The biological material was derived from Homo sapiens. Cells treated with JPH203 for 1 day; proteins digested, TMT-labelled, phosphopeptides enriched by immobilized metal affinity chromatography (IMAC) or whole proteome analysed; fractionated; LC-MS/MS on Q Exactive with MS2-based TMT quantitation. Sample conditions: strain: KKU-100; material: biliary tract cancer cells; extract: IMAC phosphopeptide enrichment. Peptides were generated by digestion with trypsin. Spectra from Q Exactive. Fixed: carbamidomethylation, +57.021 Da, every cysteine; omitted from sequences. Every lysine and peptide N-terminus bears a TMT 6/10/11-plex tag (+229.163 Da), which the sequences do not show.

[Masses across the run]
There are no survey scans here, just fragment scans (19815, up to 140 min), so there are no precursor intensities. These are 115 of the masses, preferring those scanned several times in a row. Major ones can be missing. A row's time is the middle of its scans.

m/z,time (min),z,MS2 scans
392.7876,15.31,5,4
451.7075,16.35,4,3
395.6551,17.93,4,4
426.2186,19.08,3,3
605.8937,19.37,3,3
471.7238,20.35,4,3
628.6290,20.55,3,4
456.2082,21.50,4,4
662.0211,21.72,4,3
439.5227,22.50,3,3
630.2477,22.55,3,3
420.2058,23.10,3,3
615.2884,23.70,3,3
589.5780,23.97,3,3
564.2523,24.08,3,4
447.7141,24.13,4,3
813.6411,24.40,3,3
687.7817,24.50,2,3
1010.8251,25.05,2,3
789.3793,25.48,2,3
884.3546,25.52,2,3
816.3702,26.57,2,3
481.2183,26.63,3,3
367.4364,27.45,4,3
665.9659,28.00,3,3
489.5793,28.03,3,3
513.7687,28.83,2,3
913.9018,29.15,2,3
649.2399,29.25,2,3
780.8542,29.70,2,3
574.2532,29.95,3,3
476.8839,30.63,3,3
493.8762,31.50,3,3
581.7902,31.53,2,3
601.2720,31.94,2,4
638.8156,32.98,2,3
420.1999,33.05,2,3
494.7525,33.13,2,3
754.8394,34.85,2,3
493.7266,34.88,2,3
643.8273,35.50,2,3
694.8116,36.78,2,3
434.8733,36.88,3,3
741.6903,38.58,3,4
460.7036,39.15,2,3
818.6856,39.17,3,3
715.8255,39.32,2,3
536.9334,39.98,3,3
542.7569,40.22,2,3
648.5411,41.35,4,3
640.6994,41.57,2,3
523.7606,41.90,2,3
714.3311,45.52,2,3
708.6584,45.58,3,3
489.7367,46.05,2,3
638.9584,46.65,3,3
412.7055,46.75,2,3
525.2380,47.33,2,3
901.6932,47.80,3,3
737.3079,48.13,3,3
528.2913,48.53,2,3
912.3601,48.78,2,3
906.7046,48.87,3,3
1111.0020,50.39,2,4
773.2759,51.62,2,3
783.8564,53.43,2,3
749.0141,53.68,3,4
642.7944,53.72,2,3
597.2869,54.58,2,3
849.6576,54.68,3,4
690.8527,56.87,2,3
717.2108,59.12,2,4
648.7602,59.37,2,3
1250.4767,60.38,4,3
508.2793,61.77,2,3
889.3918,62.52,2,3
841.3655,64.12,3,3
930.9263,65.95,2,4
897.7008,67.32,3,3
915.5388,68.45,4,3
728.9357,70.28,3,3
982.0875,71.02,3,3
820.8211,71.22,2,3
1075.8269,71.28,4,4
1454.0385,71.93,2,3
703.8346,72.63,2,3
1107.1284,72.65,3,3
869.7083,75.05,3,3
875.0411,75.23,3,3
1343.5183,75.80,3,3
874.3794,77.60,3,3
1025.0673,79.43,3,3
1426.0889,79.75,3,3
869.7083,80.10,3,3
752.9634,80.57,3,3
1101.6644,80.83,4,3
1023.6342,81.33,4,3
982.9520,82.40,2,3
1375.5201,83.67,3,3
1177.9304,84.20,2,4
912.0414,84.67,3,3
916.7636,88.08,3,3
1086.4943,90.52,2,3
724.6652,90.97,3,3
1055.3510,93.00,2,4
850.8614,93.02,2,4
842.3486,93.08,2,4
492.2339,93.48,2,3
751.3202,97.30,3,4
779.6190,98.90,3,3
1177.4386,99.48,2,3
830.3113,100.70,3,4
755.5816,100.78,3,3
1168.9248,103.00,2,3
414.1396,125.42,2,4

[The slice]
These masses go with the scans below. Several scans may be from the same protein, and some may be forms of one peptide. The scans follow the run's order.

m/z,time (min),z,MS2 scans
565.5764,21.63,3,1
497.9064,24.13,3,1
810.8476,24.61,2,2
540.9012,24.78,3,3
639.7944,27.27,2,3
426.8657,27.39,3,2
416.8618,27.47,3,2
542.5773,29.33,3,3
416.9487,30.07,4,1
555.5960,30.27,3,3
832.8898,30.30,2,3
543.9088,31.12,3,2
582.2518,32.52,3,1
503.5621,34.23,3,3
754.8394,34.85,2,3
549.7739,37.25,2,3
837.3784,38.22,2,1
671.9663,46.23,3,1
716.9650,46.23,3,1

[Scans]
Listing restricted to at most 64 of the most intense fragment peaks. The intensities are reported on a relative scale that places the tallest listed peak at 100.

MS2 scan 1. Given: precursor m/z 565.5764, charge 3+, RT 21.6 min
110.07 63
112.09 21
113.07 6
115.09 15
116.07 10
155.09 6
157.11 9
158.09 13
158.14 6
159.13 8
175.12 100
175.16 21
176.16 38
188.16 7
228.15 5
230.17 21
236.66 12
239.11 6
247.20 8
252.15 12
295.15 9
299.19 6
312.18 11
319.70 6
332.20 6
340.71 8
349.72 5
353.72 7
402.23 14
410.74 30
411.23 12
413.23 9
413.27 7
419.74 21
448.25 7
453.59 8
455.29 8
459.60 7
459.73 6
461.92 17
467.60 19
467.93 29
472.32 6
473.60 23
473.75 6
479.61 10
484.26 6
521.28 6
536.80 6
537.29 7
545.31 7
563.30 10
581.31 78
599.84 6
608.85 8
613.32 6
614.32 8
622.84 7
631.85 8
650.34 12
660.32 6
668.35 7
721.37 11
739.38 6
Sequence: unknown

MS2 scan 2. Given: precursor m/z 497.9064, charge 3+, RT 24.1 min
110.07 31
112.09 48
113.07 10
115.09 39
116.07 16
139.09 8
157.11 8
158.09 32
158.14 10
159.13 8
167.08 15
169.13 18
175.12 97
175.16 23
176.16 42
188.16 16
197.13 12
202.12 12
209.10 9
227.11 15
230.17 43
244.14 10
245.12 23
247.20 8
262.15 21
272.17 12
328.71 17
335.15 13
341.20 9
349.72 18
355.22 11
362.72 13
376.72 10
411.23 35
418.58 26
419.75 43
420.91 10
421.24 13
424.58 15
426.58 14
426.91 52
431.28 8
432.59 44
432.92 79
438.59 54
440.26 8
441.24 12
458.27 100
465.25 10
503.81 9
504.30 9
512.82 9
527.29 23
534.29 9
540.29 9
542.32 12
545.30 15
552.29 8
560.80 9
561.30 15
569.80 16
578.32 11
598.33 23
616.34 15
Sequence: S[Phospho]RSRAS[Phospho]PVSR (prob. 0.80); else SRS[Phospho]RAS[Phospho]PVSR (prob. 0.15)
Same sequence; the site is what is uncertain.
Protein: Serine/arginine repetitive matrix protein 2 (SRRM2, Q9UQ35)
Peak labels (best match):
458.27 → y4
175.12 → y1
112.09 → Imm-R-NH3
230.17 → intact tag
158.09 → y1-NH3
598.33 → y6-H3PO4
527.29 → y5-H3PO4
245.12 → y2-NH3
262.15 → y2
349.72 → b4-H3PO4++
421.24 → y8-H3PO4++
441.24 → y4-NH3
542.32 → b3-H3PO4
465.25 → prec-H3PO4+++
244.14 → y2-H2O
157.11 → y1-H2O
440.26 → y4-H2O

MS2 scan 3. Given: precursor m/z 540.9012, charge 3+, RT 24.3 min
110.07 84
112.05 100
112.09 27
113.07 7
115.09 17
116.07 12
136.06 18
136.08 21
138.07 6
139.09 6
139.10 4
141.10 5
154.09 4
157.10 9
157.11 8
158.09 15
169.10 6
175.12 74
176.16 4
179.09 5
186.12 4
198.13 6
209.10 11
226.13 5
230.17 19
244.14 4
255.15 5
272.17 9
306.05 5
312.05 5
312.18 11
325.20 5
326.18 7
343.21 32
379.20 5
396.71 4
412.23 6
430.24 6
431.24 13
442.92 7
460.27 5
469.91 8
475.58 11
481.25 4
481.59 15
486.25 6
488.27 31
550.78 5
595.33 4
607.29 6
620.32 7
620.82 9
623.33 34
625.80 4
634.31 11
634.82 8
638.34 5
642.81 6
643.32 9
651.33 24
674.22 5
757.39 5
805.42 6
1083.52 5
Sequence: GGSGYHS[Phospho]RS[Phospho]PAR (prob. 0.90); else GGSGY[Phospho]HSRS[Phospho]PAR (prob. 0.05)
Same sequence; the site is what is uncertain.
Protein: Serine/arginine repetitive matrix protein 2 (SRRM2, Q9UQ35)
Peak labels (best match):
110.07 → Imm-H
175.12 → y1
623.33 → a5
343.21 → y3
488.27 → b4
112.09 → Imm-R-NH3
651.33 → b5
136.08 → Imm-Y
230.17 → intact tag
158.09 → y1-NH3
431.24 → b3
157.11 → y1-H2O
326.18 → y3-NH3
412.23 → y4-H3PO4
460.27 → a4
325.20 → y3-H2O

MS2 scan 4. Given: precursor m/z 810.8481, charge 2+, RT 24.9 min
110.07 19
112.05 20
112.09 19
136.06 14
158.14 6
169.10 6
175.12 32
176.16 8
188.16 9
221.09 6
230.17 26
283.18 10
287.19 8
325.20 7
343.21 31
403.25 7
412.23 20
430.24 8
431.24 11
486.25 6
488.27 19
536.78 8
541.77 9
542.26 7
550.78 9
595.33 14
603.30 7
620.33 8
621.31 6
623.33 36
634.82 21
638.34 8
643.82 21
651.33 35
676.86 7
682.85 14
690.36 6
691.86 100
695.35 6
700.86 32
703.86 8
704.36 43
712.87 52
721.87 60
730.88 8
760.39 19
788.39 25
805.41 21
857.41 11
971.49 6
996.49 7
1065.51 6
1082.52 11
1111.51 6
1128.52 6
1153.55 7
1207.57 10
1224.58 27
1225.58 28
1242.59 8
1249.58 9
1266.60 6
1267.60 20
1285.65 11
The same neutral mass as scan 3, in a different charge state. Shared peaks include scan 3's b3, b4, b5, y1 and y3.
Sequence: GGSGYHS[Phospho]RS[Phospho]PAR (prob. 0.99)
Protein: Serine/arginine repetitive matrix protein 2 (SRRM2, Q9UQ35)
Peak labels:
623.33 → a5
651.33 → b5
175.12 → y1
343.21 → y3
230.17 → intact tag
788.39 → b6
412.23 → y4-H3PO4
110.07 → Imm-H
760.39 → a6
488.27 → b4
112.09 → Imm-R-NH3
431.24 → b3
857.41 → b7-H3PO4
287.19 → b1
403.25 → a3
325.20 → y3-H2O

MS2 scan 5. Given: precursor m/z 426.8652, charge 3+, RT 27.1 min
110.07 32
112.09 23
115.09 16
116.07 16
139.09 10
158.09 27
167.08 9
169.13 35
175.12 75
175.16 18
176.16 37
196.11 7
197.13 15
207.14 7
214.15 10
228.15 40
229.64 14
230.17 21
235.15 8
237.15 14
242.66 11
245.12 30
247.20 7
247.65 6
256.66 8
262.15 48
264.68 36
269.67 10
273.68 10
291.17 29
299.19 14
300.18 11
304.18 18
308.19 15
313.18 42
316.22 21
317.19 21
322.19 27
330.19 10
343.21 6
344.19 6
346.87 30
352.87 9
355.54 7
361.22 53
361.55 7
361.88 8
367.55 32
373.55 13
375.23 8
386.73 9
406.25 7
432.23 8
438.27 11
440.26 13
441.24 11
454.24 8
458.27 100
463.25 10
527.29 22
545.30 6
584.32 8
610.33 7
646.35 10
Sequence: S[Phospho]RTS[Phospho]PVSR (prob. 0.70); else S[Phospho]RT[Phospho]SPVSR (prob. 0.20); else SRT[Phospho]S[Phospho]PVSR (prob. 0.05)
Same sequence; the site is what is uncertain.
Protein: Serine/arginine repetitive matrix protein 2 (SRRM2, Q9UQ35)
Peak labels (best match):
458.27 → y4
175.12 → y1
361.22 → y3
262.15 → y2
228.15 → b2-H3PO4++
245.12 → y2-NH3
158.09 → y1-NH3
112.09 → Imm-R-NH3
527.29 → y5-H3PO4
230.17 → intact tag
229.64 → y4++
440.26 → y4-H2O
441.24 → y4-NH3
343.21 → y3-H2O
344.19 → y3-NH3

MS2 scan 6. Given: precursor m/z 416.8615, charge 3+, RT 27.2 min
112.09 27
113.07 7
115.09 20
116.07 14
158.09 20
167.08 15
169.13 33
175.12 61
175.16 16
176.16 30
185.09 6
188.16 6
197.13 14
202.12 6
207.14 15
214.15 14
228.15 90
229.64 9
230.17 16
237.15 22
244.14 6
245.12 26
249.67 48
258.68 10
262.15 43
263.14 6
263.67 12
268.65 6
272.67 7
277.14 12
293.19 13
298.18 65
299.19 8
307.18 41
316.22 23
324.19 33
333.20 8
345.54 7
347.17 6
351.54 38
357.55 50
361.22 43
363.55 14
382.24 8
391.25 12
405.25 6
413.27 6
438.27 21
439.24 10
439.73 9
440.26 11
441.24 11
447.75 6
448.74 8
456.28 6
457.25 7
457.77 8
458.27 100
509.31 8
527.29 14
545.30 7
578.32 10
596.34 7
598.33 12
Sequence: S[Phospho]RAS[Phospho]PVSR (prob. 0.99)
Protein: Serine/arginine repetitive matrix protein 2 (SRRM2, Q9UQ35)
Peak labels:
458.27 → y4
228.15 → b2-H3PO4++
175.12 → y1
361.22 → y3
262.15 → y2
112.09 → Imm-R-NH3
245.12 → y2-NH3
158.09 → y1-NH3
230.17 → intact tag
527.29 → y5-H3PO4
598.33 → y6-H3PO4
277.14 → b2++
263.67 → b3-H3PO4++
440.26 → y4-H2O
441.24 → y4-NH3
229.64 → y4++
347.17 → b4-H3PO4++
244.14 → y2-H2O

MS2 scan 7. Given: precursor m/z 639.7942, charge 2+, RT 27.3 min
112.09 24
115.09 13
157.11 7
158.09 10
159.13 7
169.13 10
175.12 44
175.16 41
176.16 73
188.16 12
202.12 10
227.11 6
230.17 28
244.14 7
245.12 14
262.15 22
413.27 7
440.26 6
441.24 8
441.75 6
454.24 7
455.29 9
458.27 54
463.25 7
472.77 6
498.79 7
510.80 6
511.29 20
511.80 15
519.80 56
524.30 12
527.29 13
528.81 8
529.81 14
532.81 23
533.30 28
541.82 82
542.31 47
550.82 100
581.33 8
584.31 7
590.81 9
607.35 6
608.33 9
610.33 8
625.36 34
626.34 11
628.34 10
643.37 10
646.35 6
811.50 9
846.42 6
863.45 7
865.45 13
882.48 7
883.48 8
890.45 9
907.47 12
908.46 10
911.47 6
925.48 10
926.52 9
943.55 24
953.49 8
Sequence: S[Phospho]RTS[Phospho]PVSR (prob. 0.95)
Protein: Serine/arginine repetitive matrix protein 2 (SRRM2, Q9UQ35)
Peak labels:
458.27 → y4
175.12 → y1
230.17 → intact tag
112.09 → Imm-R-NH3
262.15 → y2
245.12 → y2-NH3
527.29 → y5-H3PO4
158.09 → y1-NH3
628.34 → y6-H3PO4
455.29 → b2-H3PO4
590.81 → prec-H3PO4++
441.24 → y4-NH3
157.11 → y1-H2O
244.14 → y2-H2O
440.26 → y4-H2O

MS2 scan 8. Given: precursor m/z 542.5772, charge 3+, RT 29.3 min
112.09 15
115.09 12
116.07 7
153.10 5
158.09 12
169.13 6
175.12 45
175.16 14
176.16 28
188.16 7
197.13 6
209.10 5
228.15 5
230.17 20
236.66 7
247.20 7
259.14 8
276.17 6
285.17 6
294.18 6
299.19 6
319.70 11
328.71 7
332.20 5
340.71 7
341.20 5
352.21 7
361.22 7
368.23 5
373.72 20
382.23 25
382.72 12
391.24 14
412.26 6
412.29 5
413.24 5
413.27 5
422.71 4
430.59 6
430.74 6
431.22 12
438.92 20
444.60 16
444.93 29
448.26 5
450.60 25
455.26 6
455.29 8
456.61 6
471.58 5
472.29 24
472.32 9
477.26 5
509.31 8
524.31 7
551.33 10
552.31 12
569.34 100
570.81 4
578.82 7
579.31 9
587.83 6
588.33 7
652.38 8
Sequence: S[Phospho]RS[Phospho]RT[Phospho]PPVTR (prob. 0.98)
Protein: Serine/arginine repetitive matrix protein 2 (SRRM2, Q9UQ35)
Peak labels:
569.34 → y5
175.12 → y1
472.29 → y4
230.17 → intact tag
112.09 → Imm-R-NH3
552.31 → y5-NH3
158.09 → y1-NH3
551.33 → y5-H2O
652.38 → y6-H3PO4
259.14 → y2-NH3
455.29 → b2-H3PO4
455.26 → y4-NH3
294.18 → internal PPV
276.17 → y2
285.17 → y5++
228.15 → b2-H3PO4++

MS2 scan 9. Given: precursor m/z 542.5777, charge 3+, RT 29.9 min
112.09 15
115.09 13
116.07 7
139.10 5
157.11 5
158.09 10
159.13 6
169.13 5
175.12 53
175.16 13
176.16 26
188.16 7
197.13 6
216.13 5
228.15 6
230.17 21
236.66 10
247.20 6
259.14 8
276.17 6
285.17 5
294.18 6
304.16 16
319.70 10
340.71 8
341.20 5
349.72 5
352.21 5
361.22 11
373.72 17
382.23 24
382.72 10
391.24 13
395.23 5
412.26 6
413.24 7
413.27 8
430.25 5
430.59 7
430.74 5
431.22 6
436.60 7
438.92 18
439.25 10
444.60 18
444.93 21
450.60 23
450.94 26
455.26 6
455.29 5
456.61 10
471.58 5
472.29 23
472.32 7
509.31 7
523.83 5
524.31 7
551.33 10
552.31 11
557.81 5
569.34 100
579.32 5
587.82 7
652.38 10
The same precursor as scan 8. The peaks in common include scan 8's y1, y2, y4, y5 and y5++.
Sequence: S[Phospho]RS[Phospho]RT[Phospho]PPVTR (prob. 0.98)
Protein: Serine/arginine repetitive matrix protein 2 (SRRM2, Q9UQ35)
Peak labels:
569.34 → y5
175.12 → y1
472.29 → y4
230.17 → intact tag
112.09 → Imm-R-NH3
552.31 → y5-NH3
158.09 → y1-NH3
551.33 → y5-H2O
652.38 → y6-H3PO4
259.14 → y2-NH3
294.18 → internal PPV
228.15 → b2-H3PO4++
276.17 → y2
455.26 → y4-NH3
157.11 → y1-H2O
455.29 → b2-H3PO4
285.17 → y5++
395.23 → internal PPVT

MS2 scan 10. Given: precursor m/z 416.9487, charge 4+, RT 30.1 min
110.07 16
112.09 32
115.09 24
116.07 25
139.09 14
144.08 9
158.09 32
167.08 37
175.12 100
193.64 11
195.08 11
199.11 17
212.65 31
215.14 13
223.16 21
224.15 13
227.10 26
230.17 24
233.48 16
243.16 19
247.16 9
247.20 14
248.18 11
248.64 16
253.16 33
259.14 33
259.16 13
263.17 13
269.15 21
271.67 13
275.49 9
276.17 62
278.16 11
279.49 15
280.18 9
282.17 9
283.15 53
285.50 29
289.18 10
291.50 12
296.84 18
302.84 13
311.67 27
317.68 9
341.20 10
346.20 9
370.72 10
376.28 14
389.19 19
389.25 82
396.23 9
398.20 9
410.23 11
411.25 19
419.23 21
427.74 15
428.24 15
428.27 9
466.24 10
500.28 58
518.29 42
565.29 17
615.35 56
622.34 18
Sequence: RSS[Phospho]RSS[Phospho]PELTR (prob. 0.40); else RS[Phospho]SRSS[Phospho]PELTR (prob. 0.25); else RSSRS[Phospho]S[Phospho]PELTR (prob. 0.15); else RSS[Phospho]RS[Phospho]SPELTR (prob. 0.05)
Same sequence; the site is what is uncertain.
Protein: Serine/arginine repetitive matrix protein 2 (SRRM2, Q9UQ35)
Peak labels (best match):
175.12 → y1
389.25 → y3
276.17 → y2
500.28 → y4-H2O
615.35 → y5
518.29 → y4
259.14 → y2-NH3
112.09 → Imm-R-NH3
158.09 → y1-NH3
230.17 → intact tag
271.67 → b3-H3PO4++
193.64 → b1++

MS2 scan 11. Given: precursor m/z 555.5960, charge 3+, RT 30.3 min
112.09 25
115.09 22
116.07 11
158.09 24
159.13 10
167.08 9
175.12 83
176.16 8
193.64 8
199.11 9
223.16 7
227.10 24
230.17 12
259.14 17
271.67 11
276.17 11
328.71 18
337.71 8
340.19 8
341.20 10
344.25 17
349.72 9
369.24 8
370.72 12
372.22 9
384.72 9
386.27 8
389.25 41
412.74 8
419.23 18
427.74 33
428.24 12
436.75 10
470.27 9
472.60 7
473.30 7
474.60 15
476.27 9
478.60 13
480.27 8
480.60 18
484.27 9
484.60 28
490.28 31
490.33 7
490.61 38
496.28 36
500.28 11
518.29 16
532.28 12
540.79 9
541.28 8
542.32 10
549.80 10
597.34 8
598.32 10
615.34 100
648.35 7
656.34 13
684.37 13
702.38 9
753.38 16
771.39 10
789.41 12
Sequence: RSS[Phospho]RSS[Phospho]PELTR (prob. 0.55); else RSS[Phospho]RS[Phospho]SPELTR (prob. 0.30); else RS[Phospho]SRSS[Phospho]PELTR (prob. 0.05)
Same sequence; the site is what is uncertain.
Protein: Serine/arginine repetitive matrix protein 2 (SRRM2, Q9UQ35)
Peak labels (best match):
615.34 → y5
175.12 → y1
389.25 → y3
112.09 → Imm-R-NH3
158.09 → y1-NH3
259.14 → y2-NH3
518.29 → y4
684.37 → y6-H3PO4
230.17 → intact tag
500.28 → y4-H2O
276.17 → y2
271.67 → b3-H3PO4++
771.39 → y7-H3PO4
598.32 → y5-NH3
542.32 → b3-H3PO4
349.72 → b4-H3PO4++
372.22 → y3-NH3
386.27 → b1
340.19 → internal PEL
597.34 → y5-H2O
193.64 → b1++
473.30 → b2

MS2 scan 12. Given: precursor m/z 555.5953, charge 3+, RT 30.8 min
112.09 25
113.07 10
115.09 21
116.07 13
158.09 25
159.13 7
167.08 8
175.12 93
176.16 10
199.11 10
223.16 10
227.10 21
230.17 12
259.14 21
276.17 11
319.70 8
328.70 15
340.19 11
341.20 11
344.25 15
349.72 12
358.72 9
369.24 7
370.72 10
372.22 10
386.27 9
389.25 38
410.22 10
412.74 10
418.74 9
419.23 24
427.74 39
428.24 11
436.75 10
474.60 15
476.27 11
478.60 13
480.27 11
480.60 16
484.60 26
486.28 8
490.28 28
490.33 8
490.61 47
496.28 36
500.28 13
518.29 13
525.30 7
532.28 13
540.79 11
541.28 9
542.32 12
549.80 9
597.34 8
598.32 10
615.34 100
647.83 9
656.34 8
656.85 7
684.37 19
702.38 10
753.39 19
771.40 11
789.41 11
Sequence: RSS[Phospho]RSS[Phospho]PELTR (prob. 0.30); else RS[Phospho]SRSS[Phospho]PELTR (prob. 0.20); else RSS[Phospho]RS[Phospho]SPELTR (prob. 0.20); else RS[Phospho]SRS[Phospho]SPELTR (prob. 0.15)
Same sequence; the site is what is uncertain.
Protein: Serine/arginine repetitive matrix protein 2 (SRRM2, Q9UQ35)
Peak labels (best match):
615.34 → y5
175.12 → y1
389.25 → y3
112.09 → Imm-R-NH3
158.09 → y1-NH3
259.14 → y2-NH3
684.37 → y6-H3PO4
500.28 → y4-H2O
518.29 → y4
542.32 → b3-H3PO4
349.72 → b4-H3PO4++
230.17 → intact tag
771.40 → y7-H3PO4
340.19 → internal PEL
276.17 → y2
372.22 → y3-NH3
598.32 → y5-NH3
386.27 → b1
597.34 → y5-H2O

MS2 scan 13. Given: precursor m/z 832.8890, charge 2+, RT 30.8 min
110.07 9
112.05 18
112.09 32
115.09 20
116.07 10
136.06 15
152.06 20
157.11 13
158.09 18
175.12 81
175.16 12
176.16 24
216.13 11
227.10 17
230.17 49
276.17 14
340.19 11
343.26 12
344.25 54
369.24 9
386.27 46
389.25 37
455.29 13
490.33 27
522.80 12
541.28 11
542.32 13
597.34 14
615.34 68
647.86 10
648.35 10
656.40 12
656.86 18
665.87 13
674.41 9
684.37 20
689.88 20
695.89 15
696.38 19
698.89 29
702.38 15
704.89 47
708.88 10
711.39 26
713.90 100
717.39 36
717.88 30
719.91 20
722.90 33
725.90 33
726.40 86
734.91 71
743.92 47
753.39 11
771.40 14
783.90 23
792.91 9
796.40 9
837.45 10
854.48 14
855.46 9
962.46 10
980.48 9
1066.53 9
Sequence: RSS[Phospho]RSS[Phospho]PELTR (prob. 0.45); else RS[Phospho]SRSS[Phospho]PELTR (prob. 0.20); else RSS[Phospho]RS[Phospho]SPELTR (prob. 0.20); else RS[Phospho]SRS[Phospho]SPELTR (prob. 0.10)
Same sequence; the site is what is uncertain.
Protein: Serine/arginine repetitive matrix protein 2 (SRRM2, Q9UQ35)
Peak labels (best match):
175.12 → y1
615.34 → y5
230.17 → intact tag
386.27 → b1
389.25 → y3
112.09 → Imm-R-NH3
783.90 → prec-H3PO4++
684.37 → y6-H3PO4
158.09 → y1-NH3
597.34 → y5-H2O
771.40 → y7-H3PO4
276.17 → y2
157.11 → y1-H2O
542.32 → b3-H3PO4
455.29 → b2-H2O
340.19 → internal PEL
796.40 → b4

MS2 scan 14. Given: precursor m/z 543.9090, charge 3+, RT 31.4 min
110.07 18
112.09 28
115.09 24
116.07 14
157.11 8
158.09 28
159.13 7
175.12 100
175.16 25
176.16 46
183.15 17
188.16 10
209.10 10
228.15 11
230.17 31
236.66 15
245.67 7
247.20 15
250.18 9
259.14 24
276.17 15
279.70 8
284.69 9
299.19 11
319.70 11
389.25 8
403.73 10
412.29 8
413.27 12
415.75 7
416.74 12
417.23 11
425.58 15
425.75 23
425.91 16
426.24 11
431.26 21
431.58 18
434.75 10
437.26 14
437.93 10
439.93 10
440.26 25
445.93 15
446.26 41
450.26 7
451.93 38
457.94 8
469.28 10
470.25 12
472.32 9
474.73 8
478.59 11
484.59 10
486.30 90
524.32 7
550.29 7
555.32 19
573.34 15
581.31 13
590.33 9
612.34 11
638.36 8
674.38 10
Sequence: S[Phospho]RS[Phospho]RTS[Phospho]PITR (prob. 0.35); else S[Phospho]RSRT[Phospho]S[Phospho]PITR (prob. 0.35); else S[Phospho]RS[Phospho]RT[Phospho]SPITR (prob. 0.20)
Same sequence; the site is what is uncertain.
Protein: Serine/arginine repetitive matrix protein 2 (SRRM2, Q9UQ35)
Peak labels (best match):
175.12 → y1
486.30 → y4
230.17 → intact tag
158.09 → y1-NH3
112.09 → Imm-R-NH3
259.14 → y2-NH3
555.32 → y5-H3PO4
276.17 → y2
228.15 → b2-H3PO4++
469.28 → y4-NH3
389.25 → y3
157.11 → y1-H2O

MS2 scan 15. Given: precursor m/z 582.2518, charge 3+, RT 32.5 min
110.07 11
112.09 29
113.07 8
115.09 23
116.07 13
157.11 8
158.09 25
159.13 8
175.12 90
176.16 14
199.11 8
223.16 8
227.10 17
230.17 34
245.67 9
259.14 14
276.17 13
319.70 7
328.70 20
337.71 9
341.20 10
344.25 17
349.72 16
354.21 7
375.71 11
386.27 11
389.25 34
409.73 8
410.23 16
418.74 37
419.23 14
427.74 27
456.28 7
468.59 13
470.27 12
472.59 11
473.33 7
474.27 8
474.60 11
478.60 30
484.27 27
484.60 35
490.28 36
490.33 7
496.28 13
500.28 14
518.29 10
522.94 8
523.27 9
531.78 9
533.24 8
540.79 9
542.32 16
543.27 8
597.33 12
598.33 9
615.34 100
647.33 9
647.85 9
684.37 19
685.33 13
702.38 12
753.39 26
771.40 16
Sequence: RSS[Phospho]RS[Phospho]S[Phospho]PELTR (prob. 0.35); else RS[Phospho]SRS[Phospho]S[Phospho]PELTR (prob. 0.25); else RS[Phospho]S[Phospho]RSS[Phospho]PELTR (prob. 0.20); else RS[Phospho]S[Phospho]RS[Phospho]SPELTR (prob. 0.10)
Same sequence; the site is what is uncertain.
Protein: Serine/arginine repetitive matrix protein 2 (SRRM2, Q9UQ35)
Peak labels (best match):
615.34 → y5
175.12 → y1
230.17 → intact tag
389.25 → y3
112.09 → Imm-R-NH3
158.09 → y1-NH3
684.37 → y6-H3PO4
349.72 → b4-H3PO4++
259.14 → y2-NH3
500.28 → y4-H2O
276.17 → y2
597.33 → y5-H2O
386.27 → b1
518.29 → y4
157.11 → y1-H2O
456.28 → b2-NH3

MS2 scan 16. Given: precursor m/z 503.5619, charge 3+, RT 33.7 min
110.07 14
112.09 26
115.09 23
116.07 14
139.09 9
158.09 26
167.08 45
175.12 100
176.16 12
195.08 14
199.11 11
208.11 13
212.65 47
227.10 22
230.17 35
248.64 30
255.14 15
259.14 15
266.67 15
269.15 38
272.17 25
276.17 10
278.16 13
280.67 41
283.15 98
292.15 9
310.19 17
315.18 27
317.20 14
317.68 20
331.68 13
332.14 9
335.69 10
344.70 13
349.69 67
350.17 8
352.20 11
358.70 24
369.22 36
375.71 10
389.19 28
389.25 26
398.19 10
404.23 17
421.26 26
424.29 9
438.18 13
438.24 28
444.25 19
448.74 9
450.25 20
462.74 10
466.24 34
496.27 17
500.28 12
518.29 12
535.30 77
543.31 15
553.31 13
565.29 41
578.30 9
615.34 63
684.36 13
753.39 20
Sequence: SSRS[Phospho]S[Phospho]PELTR (prob. 0.99)
Protein: Serine/arginine repetitive matrix protein 2 (SRRM2, Q9UQ35)
Peak labels:
175.12 → y1
615.34 → y5
280.67 → b3++
230.17 → intact tag
315.18 → b4-H3PO4++
112.09 → Imm-R-NH3
158.09 → y1-NH3
389.25 → y3
404.23 → b2
259.14 → y2-NH3
543.31 → b3-NH3
317.20 → b1
684.36 → y6-H3PO4
500.28 → y4-H2O
518.29 → y4
276.17 → y2

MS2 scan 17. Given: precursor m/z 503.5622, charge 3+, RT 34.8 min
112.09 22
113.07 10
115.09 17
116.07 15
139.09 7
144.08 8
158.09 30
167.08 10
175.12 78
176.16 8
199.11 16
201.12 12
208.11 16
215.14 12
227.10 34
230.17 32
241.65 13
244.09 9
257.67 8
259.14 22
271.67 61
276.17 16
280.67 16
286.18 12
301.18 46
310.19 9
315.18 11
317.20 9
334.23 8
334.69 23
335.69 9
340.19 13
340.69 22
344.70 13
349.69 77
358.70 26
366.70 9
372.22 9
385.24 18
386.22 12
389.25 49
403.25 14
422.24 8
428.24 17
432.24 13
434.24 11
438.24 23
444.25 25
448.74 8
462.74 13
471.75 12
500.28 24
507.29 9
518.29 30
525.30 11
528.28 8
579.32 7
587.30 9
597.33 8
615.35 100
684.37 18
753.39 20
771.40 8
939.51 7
The same precursor as scan 16. A modification may sit on another residue here, which would move the fragments between the two sites. The peaks in common include scan 16's b1, y1, y2, y3, y4 and y5.
Sequence: SS[Phospho]RSS[Phospho]PELTR (prob. 0.85); else S[Phospho]SRSS[Phospho]PELTR (prob. 0.05); else SSRS[Phospho]S[Phospho]PELTR (prob. 0.05)
Same sequence; the site is what is uncertain.
Protein: Serine/arginine repetitive matrix protein 2 (SRRM2, Q9UQ35)
Peak labels (best match):
615.35 → y5
175.12 → y1
271.67 → b3-H3PO4++
389.25 → y3
230.17 → intact tag
158.09 → y1-NH3
518.29 → y4
500.28 → y4-H2O
112.09 → Imm-R-NH3
259.14 → y2-NH3
684.37 → y6-H3PO4
276.17 → y2
340.19 → internal PEL
386.22 → b2-H3PO4
315.18 → b4-H3PO4++
317.20 → b1
372.22 → y3-NH3
597.33 → y5-H2O
771.40 → y7-H3PO4

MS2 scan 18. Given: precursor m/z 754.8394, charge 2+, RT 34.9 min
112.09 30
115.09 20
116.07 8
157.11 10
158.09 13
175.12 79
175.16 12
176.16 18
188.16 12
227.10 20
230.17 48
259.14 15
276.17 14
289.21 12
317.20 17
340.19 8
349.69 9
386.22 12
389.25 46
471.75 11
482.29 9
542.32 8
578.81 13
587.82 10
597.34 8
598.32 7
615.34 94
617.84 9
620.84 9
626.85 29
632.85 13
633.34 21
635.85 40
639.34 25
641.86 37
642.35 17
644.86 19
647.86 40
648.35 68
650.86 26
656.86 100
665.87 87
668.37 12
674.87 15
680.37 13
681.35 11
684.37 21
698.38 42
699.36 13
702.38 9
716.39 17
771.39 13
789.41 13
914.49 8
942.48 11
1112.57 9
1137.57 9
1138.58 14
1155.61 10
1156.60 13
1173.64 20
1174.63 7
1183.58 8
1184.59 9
The same neutral mass as scan 16, at another charge. A modification may sit on another residue here, which would move the fragments between the two sites. Shared peaks include scan 16's b1, y1, y2, y3 and y5.
Sequence: SS[Phospho]RSS[Phospho]PELTR (prob. 0.65); else SS[Phospho]RS[Phospho]SPELTR (prob. 0.25)
Same sequence; the site is what is uncertain.
Protein: Serine/arginine repetitive matrix protein 2 (SRRM2, Q9UQ35)
Peak labels (best match):
615.34 → y5
175.12 → y1
230.17 → intact tag
389.25 → y3
112.09 → Imm-R-NH3
684.37 → y6-H3PO4
317.20 → b1
259.14 → y2-NH3
276.17 → y2
771.39 → y7-H3PO4
158.09 → y1-NH3
386.22 → b2-H3PO4
289.21 → a1
157.11 → y1-H2O
542.32 → b3-H3PO4
597.34 → y5-H2O
340.19 → internal PEL
598.32 → y5-NH3

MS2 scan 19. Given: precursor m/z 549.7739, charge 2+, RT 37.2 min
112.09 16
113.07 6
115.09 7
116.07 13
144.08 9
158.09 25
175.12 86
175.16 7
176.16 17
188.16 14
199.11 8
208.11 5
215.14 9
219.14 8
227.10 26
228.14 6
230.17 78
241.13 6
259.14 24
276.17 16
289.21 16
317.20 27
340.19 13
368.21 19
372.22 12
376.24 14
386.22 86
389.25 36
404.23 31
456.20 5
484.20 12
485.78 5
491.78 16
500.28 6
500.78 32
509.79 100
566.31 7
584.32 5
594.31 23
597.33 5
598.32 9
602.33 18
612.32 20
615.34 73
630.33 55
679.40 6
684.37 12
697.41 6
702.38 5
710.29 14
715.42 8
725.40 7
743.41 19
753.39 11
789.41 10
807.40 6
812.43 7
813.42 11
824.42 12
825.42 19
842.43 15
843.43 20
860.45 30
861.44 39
Relative to scan 16, the neutral mass is about 410.13 Da lighter. Recurring here: scan 16's b1, y1, y2, y3 and y5.
Sequence: SS[Phospho]PELTR (prob. 0.99)
Protein: Serine/arginine repetitive matrix protein 2 (SRRM2, Q9UQ35)
Peak labels:
386.22 → b2-H3PO4
175.12 → y1
230.17 → intact tag
615.34 → y5
389.25 → y3
500.78 → prec-H3PO4++
317.20 → b1
227.10 → internal PE
158.09 → y1-NH3
259.14 → y2-NH3
612.32 → b4-H3PO4
276.17 → y2
289.21 → a1
112.09 → Imm-R-NH3
710.29 → b4
340.19 → internal PEL
372.22 → y3-NH3
484.20 → b2
684.37 → y6-H3PO4
215.14 → internal LT
598.32 → y5-NH3
199.11 → internal PE-CO
725.40 → b5-H3PO4
500.28 → y4-H2O
597.33 → y5-H2O
456.20 → a2

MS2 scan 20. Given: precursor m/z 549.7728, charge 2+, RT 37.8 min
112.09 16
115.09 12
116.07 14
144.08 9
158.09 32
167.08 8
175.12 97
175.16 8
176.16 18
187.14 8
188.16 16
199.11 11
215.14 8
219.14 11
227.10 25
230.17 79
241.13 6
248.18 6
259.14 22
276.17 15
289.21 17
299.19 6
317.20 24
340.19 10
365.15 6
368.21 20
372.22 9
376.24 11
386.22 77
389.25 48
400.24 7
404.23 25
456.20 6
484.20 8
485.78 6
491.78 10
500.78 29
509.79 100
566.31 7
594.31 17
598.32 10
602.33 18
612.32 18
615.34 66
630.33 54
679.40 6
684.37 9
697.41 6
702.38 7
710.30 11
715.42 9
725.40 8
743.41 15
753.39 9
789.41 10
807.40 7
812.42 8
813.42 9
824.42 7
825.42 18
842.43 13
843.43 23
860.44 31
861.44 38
Same precursor as scan 19. Shared peaks include scan 19's b1, b2, b4, y1, y2, y3 and y5.
Sequence: SS[Phospho]PELTR (prob. 0.98)
Protein: Serine/arginine repetitive matrix protein 2 (SRRM2, Q9UQ35)
Peak labels:
175.12 → y1
230.17 → intact tag
386.22 → b2-H3PO4
615.34 → y5
389.25 → y3
158.09 → y1-NH3
500.78 → prec-H3PO4++
317.20 → b1
259.14 → y2-NH3
612.32 → b4-H3PO4
289.21 → a1
112.09 → Imm-R-NH3
276.17 → y2
710.30 → b4
340.19 → internal PEL
598.32 → y5-NH3
372.22 → y3-NH3
684.37 → y6-H3PO4
725.40 → b5-H3PO4
484.20 → b2
456.20 → a2

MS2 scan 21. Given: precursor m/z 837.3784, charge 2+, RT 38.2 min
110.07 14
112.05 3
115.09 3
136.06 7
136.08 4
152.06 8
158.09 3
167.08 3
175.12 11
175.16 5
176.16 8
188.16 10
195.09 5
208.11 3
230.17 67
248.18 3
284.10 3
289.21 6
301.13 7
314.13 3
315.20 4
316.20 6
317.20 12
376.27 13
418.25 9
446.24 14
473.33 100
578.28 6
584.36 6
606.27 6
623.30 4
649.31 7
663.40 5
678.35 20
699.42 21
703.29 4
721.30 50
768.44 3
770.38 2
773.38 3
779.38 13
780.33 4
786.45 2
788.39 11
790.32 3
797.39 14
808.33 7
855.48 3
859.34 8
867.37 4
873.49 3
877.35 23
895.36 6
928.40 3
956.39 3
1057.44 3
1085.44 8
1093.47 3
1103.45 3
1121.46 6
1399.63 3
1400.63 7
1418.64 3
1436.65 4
Sequence: SECDSS[Phospho]PEPK (prob. 0.95)
Protein: Serine/arginine repetitive matrix protein 2 (SRRM2, Q9UQ35)
Peak labels:
473.33 → y2
230.17 → intact tag
721.30 → b4
877.35 → b6-H3PO4
699.42 → y4
446.24 → b2
376.27 → y1
317.20 → b1
788.39 → prec-H3PO4++
418.25 → a2
808.33 → b5
578.28 → a3
289.21 → a1
606.27 → b3
584.36 → y3-H2O
703.29 → b4-H2O
780.33 → a5
1103.45 → b8-H3PO4
855.48 → y6-H3PO4
790.32 → b5-H2O
768.44 → y5-H3PO4

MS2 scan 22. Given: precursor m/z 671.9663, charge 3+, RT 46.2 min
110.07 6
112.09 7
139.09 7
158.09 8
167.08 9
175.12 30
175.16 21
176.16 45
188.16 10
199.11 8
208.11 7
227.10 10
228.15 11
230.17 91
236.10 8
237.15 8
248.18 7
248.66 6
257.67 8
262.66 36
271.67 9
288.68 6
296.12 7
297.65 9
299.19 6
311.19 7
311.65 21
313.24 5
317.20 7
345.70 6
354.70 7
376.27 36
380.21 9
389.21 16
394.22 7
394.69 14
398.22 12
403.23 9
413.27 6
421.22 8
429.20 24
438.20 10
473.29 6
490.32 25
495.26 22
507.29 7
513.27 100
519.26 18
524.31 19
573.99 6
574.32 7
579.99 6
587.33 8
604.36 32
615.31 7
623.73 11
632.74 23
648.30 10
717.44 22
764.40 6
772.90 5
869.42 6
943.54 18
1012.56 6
Sequence: SRS[Phospho]PS[Phospho]S[Phospho]PELNNK (prob. 0.50); else S[Phospho]RS[Phospho]PSS[Phospho]PELNNK (prob. 0.40); else S[Phospho]RSPS[Phospho]S[Phospho]PELNNK (prob. 0.05)
Same sequence; the site is what is uncertain.
Protein: Serine/arginine repetitive matrix protein 2 (SRRM2, Q9UQ35)
Peak labels (best match):
230.17 → intact tag
376.27 → y1
604.36 → y3
490.32 → y2
717.44 → y4
311.65 → b3-H2O++
943.54 → y6
228.15 → b2-H2O++
271.67 → b3-H3PO4++
587.33 → y3-NH3
237.15 → b2++
112.09 → Imm-R-NH3
317.20 → b1
473.29 → y2-NH3
1012.56 → y7-H3PO4

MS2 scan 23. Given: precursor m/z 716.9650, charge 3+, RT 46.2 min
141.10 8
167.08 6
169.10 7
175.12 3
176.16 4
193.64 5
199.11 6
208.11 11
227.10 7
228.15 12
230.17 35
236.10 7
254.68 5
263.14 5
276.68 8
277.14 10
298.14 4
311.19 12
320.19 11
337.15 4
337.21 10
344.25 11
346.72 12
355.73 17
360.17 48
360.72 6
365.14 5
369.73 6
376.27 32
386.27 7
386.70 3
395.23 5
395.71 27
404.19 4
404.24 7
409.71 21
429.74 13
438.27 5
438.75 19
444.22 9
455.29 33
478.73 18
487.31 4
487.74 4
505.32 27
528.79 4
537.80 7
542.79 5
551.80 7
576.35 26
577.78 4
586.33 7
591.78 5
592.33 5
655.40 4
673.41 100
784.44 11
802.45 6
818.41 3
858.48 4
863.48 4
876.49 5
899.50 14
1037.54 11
Sequence: RS[Phospho]PS[Phospho]VS[Phospho]S[Phospho]PEPAEK (prob. 0.99)
Protein: Serine/arginine repetitive matrix protein 2 (SRRM2, Q9UQ35)
Peak labels:
673.41 → y4
360.17 → b4-H3PO4++
230.17 → intact tag
455.29 → b2-H3PO4
376.27 → y1
505.32 → y2
576.35 → y3
409.71 → b5-H3PO4++
899.50 → y6
228.15 → b2-H3PO4++
784.44 → y5-H2O
277.14 → b2++
337.21 → y4++
141.10 → internal PA-CO
276.68 → b3-H3PO4++
169.10 → internal PA
386.27 → b1
227.10 → internal PE
802.45 → y5
199.11 → internal PE-CO
193.64 → b1++
487.31 → y2-H2O
298.14 → internal EPA
655.40 → y4-H2O
818.41 → b5-H3PO4

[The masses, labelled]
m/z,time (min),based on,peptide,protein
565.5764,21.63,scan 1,unlabelled,-
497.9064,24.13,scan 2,S[Phospho]RSRAS[Phospho]PVSR (site uncertain),SRRM2
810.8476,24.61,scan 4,GGSGYHS[Phospho]RS[Phospho]PAR,SRRM2
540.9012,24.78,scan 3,GGSGYHS[Phospho]RS[Phospho]PAR (site uncertain),SRRM2
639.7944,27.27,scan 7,S[Phospho]RTS[Phospho]PVSR,SRRM2
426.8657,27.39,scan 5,S[Phospho]RTS[Phospho]PVSR (site uncertain),SRRM2
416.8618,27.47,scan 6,S[Phospho]RAS[Phospho]PVSR,SRRM2
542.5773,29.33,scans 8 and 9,S[Phospho]RS[Phospho]RT[Phospho]PPVTR,SRRM2
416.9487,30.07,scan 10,RSS[Phospho]RSS[Phospho]PELTR (site uncertain),SRRM2
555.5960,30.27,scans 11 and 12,RSS[Phospho]RSS[Phospho]PELTR (site uncertain),SRRM2
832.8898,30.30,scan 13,RSS[Phospho]RSS[Phospho]PELTR (site uncertain),SRRM2
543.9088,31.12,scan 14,S[Phospho]RS[Phospho]RTS[Phospho]PITR (site uncertain),SRRM2
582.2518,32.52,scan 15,RSS[Phospho]RS[Phospho]S[Phospho]PELTR (site uncertain),SRRM2
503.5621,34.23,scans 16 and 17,SSRS[Phospho]S[Phospho]PELTR,SRRM2
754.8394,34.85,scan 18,SS[Phospho]RSS[Phospho]PELTR (site uncertain),SRRM2
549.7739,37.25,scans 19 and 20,SS[Phospho]PELTR,SRRM2
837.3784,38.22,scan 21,SECDSS[Phospho]PEPK,SRRM2
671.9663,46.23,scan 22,SRS[Phospho]PS[Phospho]S[Phospho]PELNNK (site uncertain),SRRM2
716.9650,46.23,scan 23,RS[Phospho]PS[Phospho]VS[Phospho]S[Phospho]PEPAEK,SRRM2

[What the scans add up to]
- Scans 2, 3, 4, 5, 6, 7, 8, 9, 10, 11, 12, 13, 14, 15, 16, 17, 18, 19, 20, 21, 22 and 23: 12 peptides of Serine/arginine repetitive matrix protein 2 (SRRM2, Q9UQ35). These scans cover residues 1478-1487, 1497-1508, 1689-1699, 1726-1738, 1816-1827, 1890-1897, 1911-1920, 1923-1932 and 1970-1979 of its 2752 residues.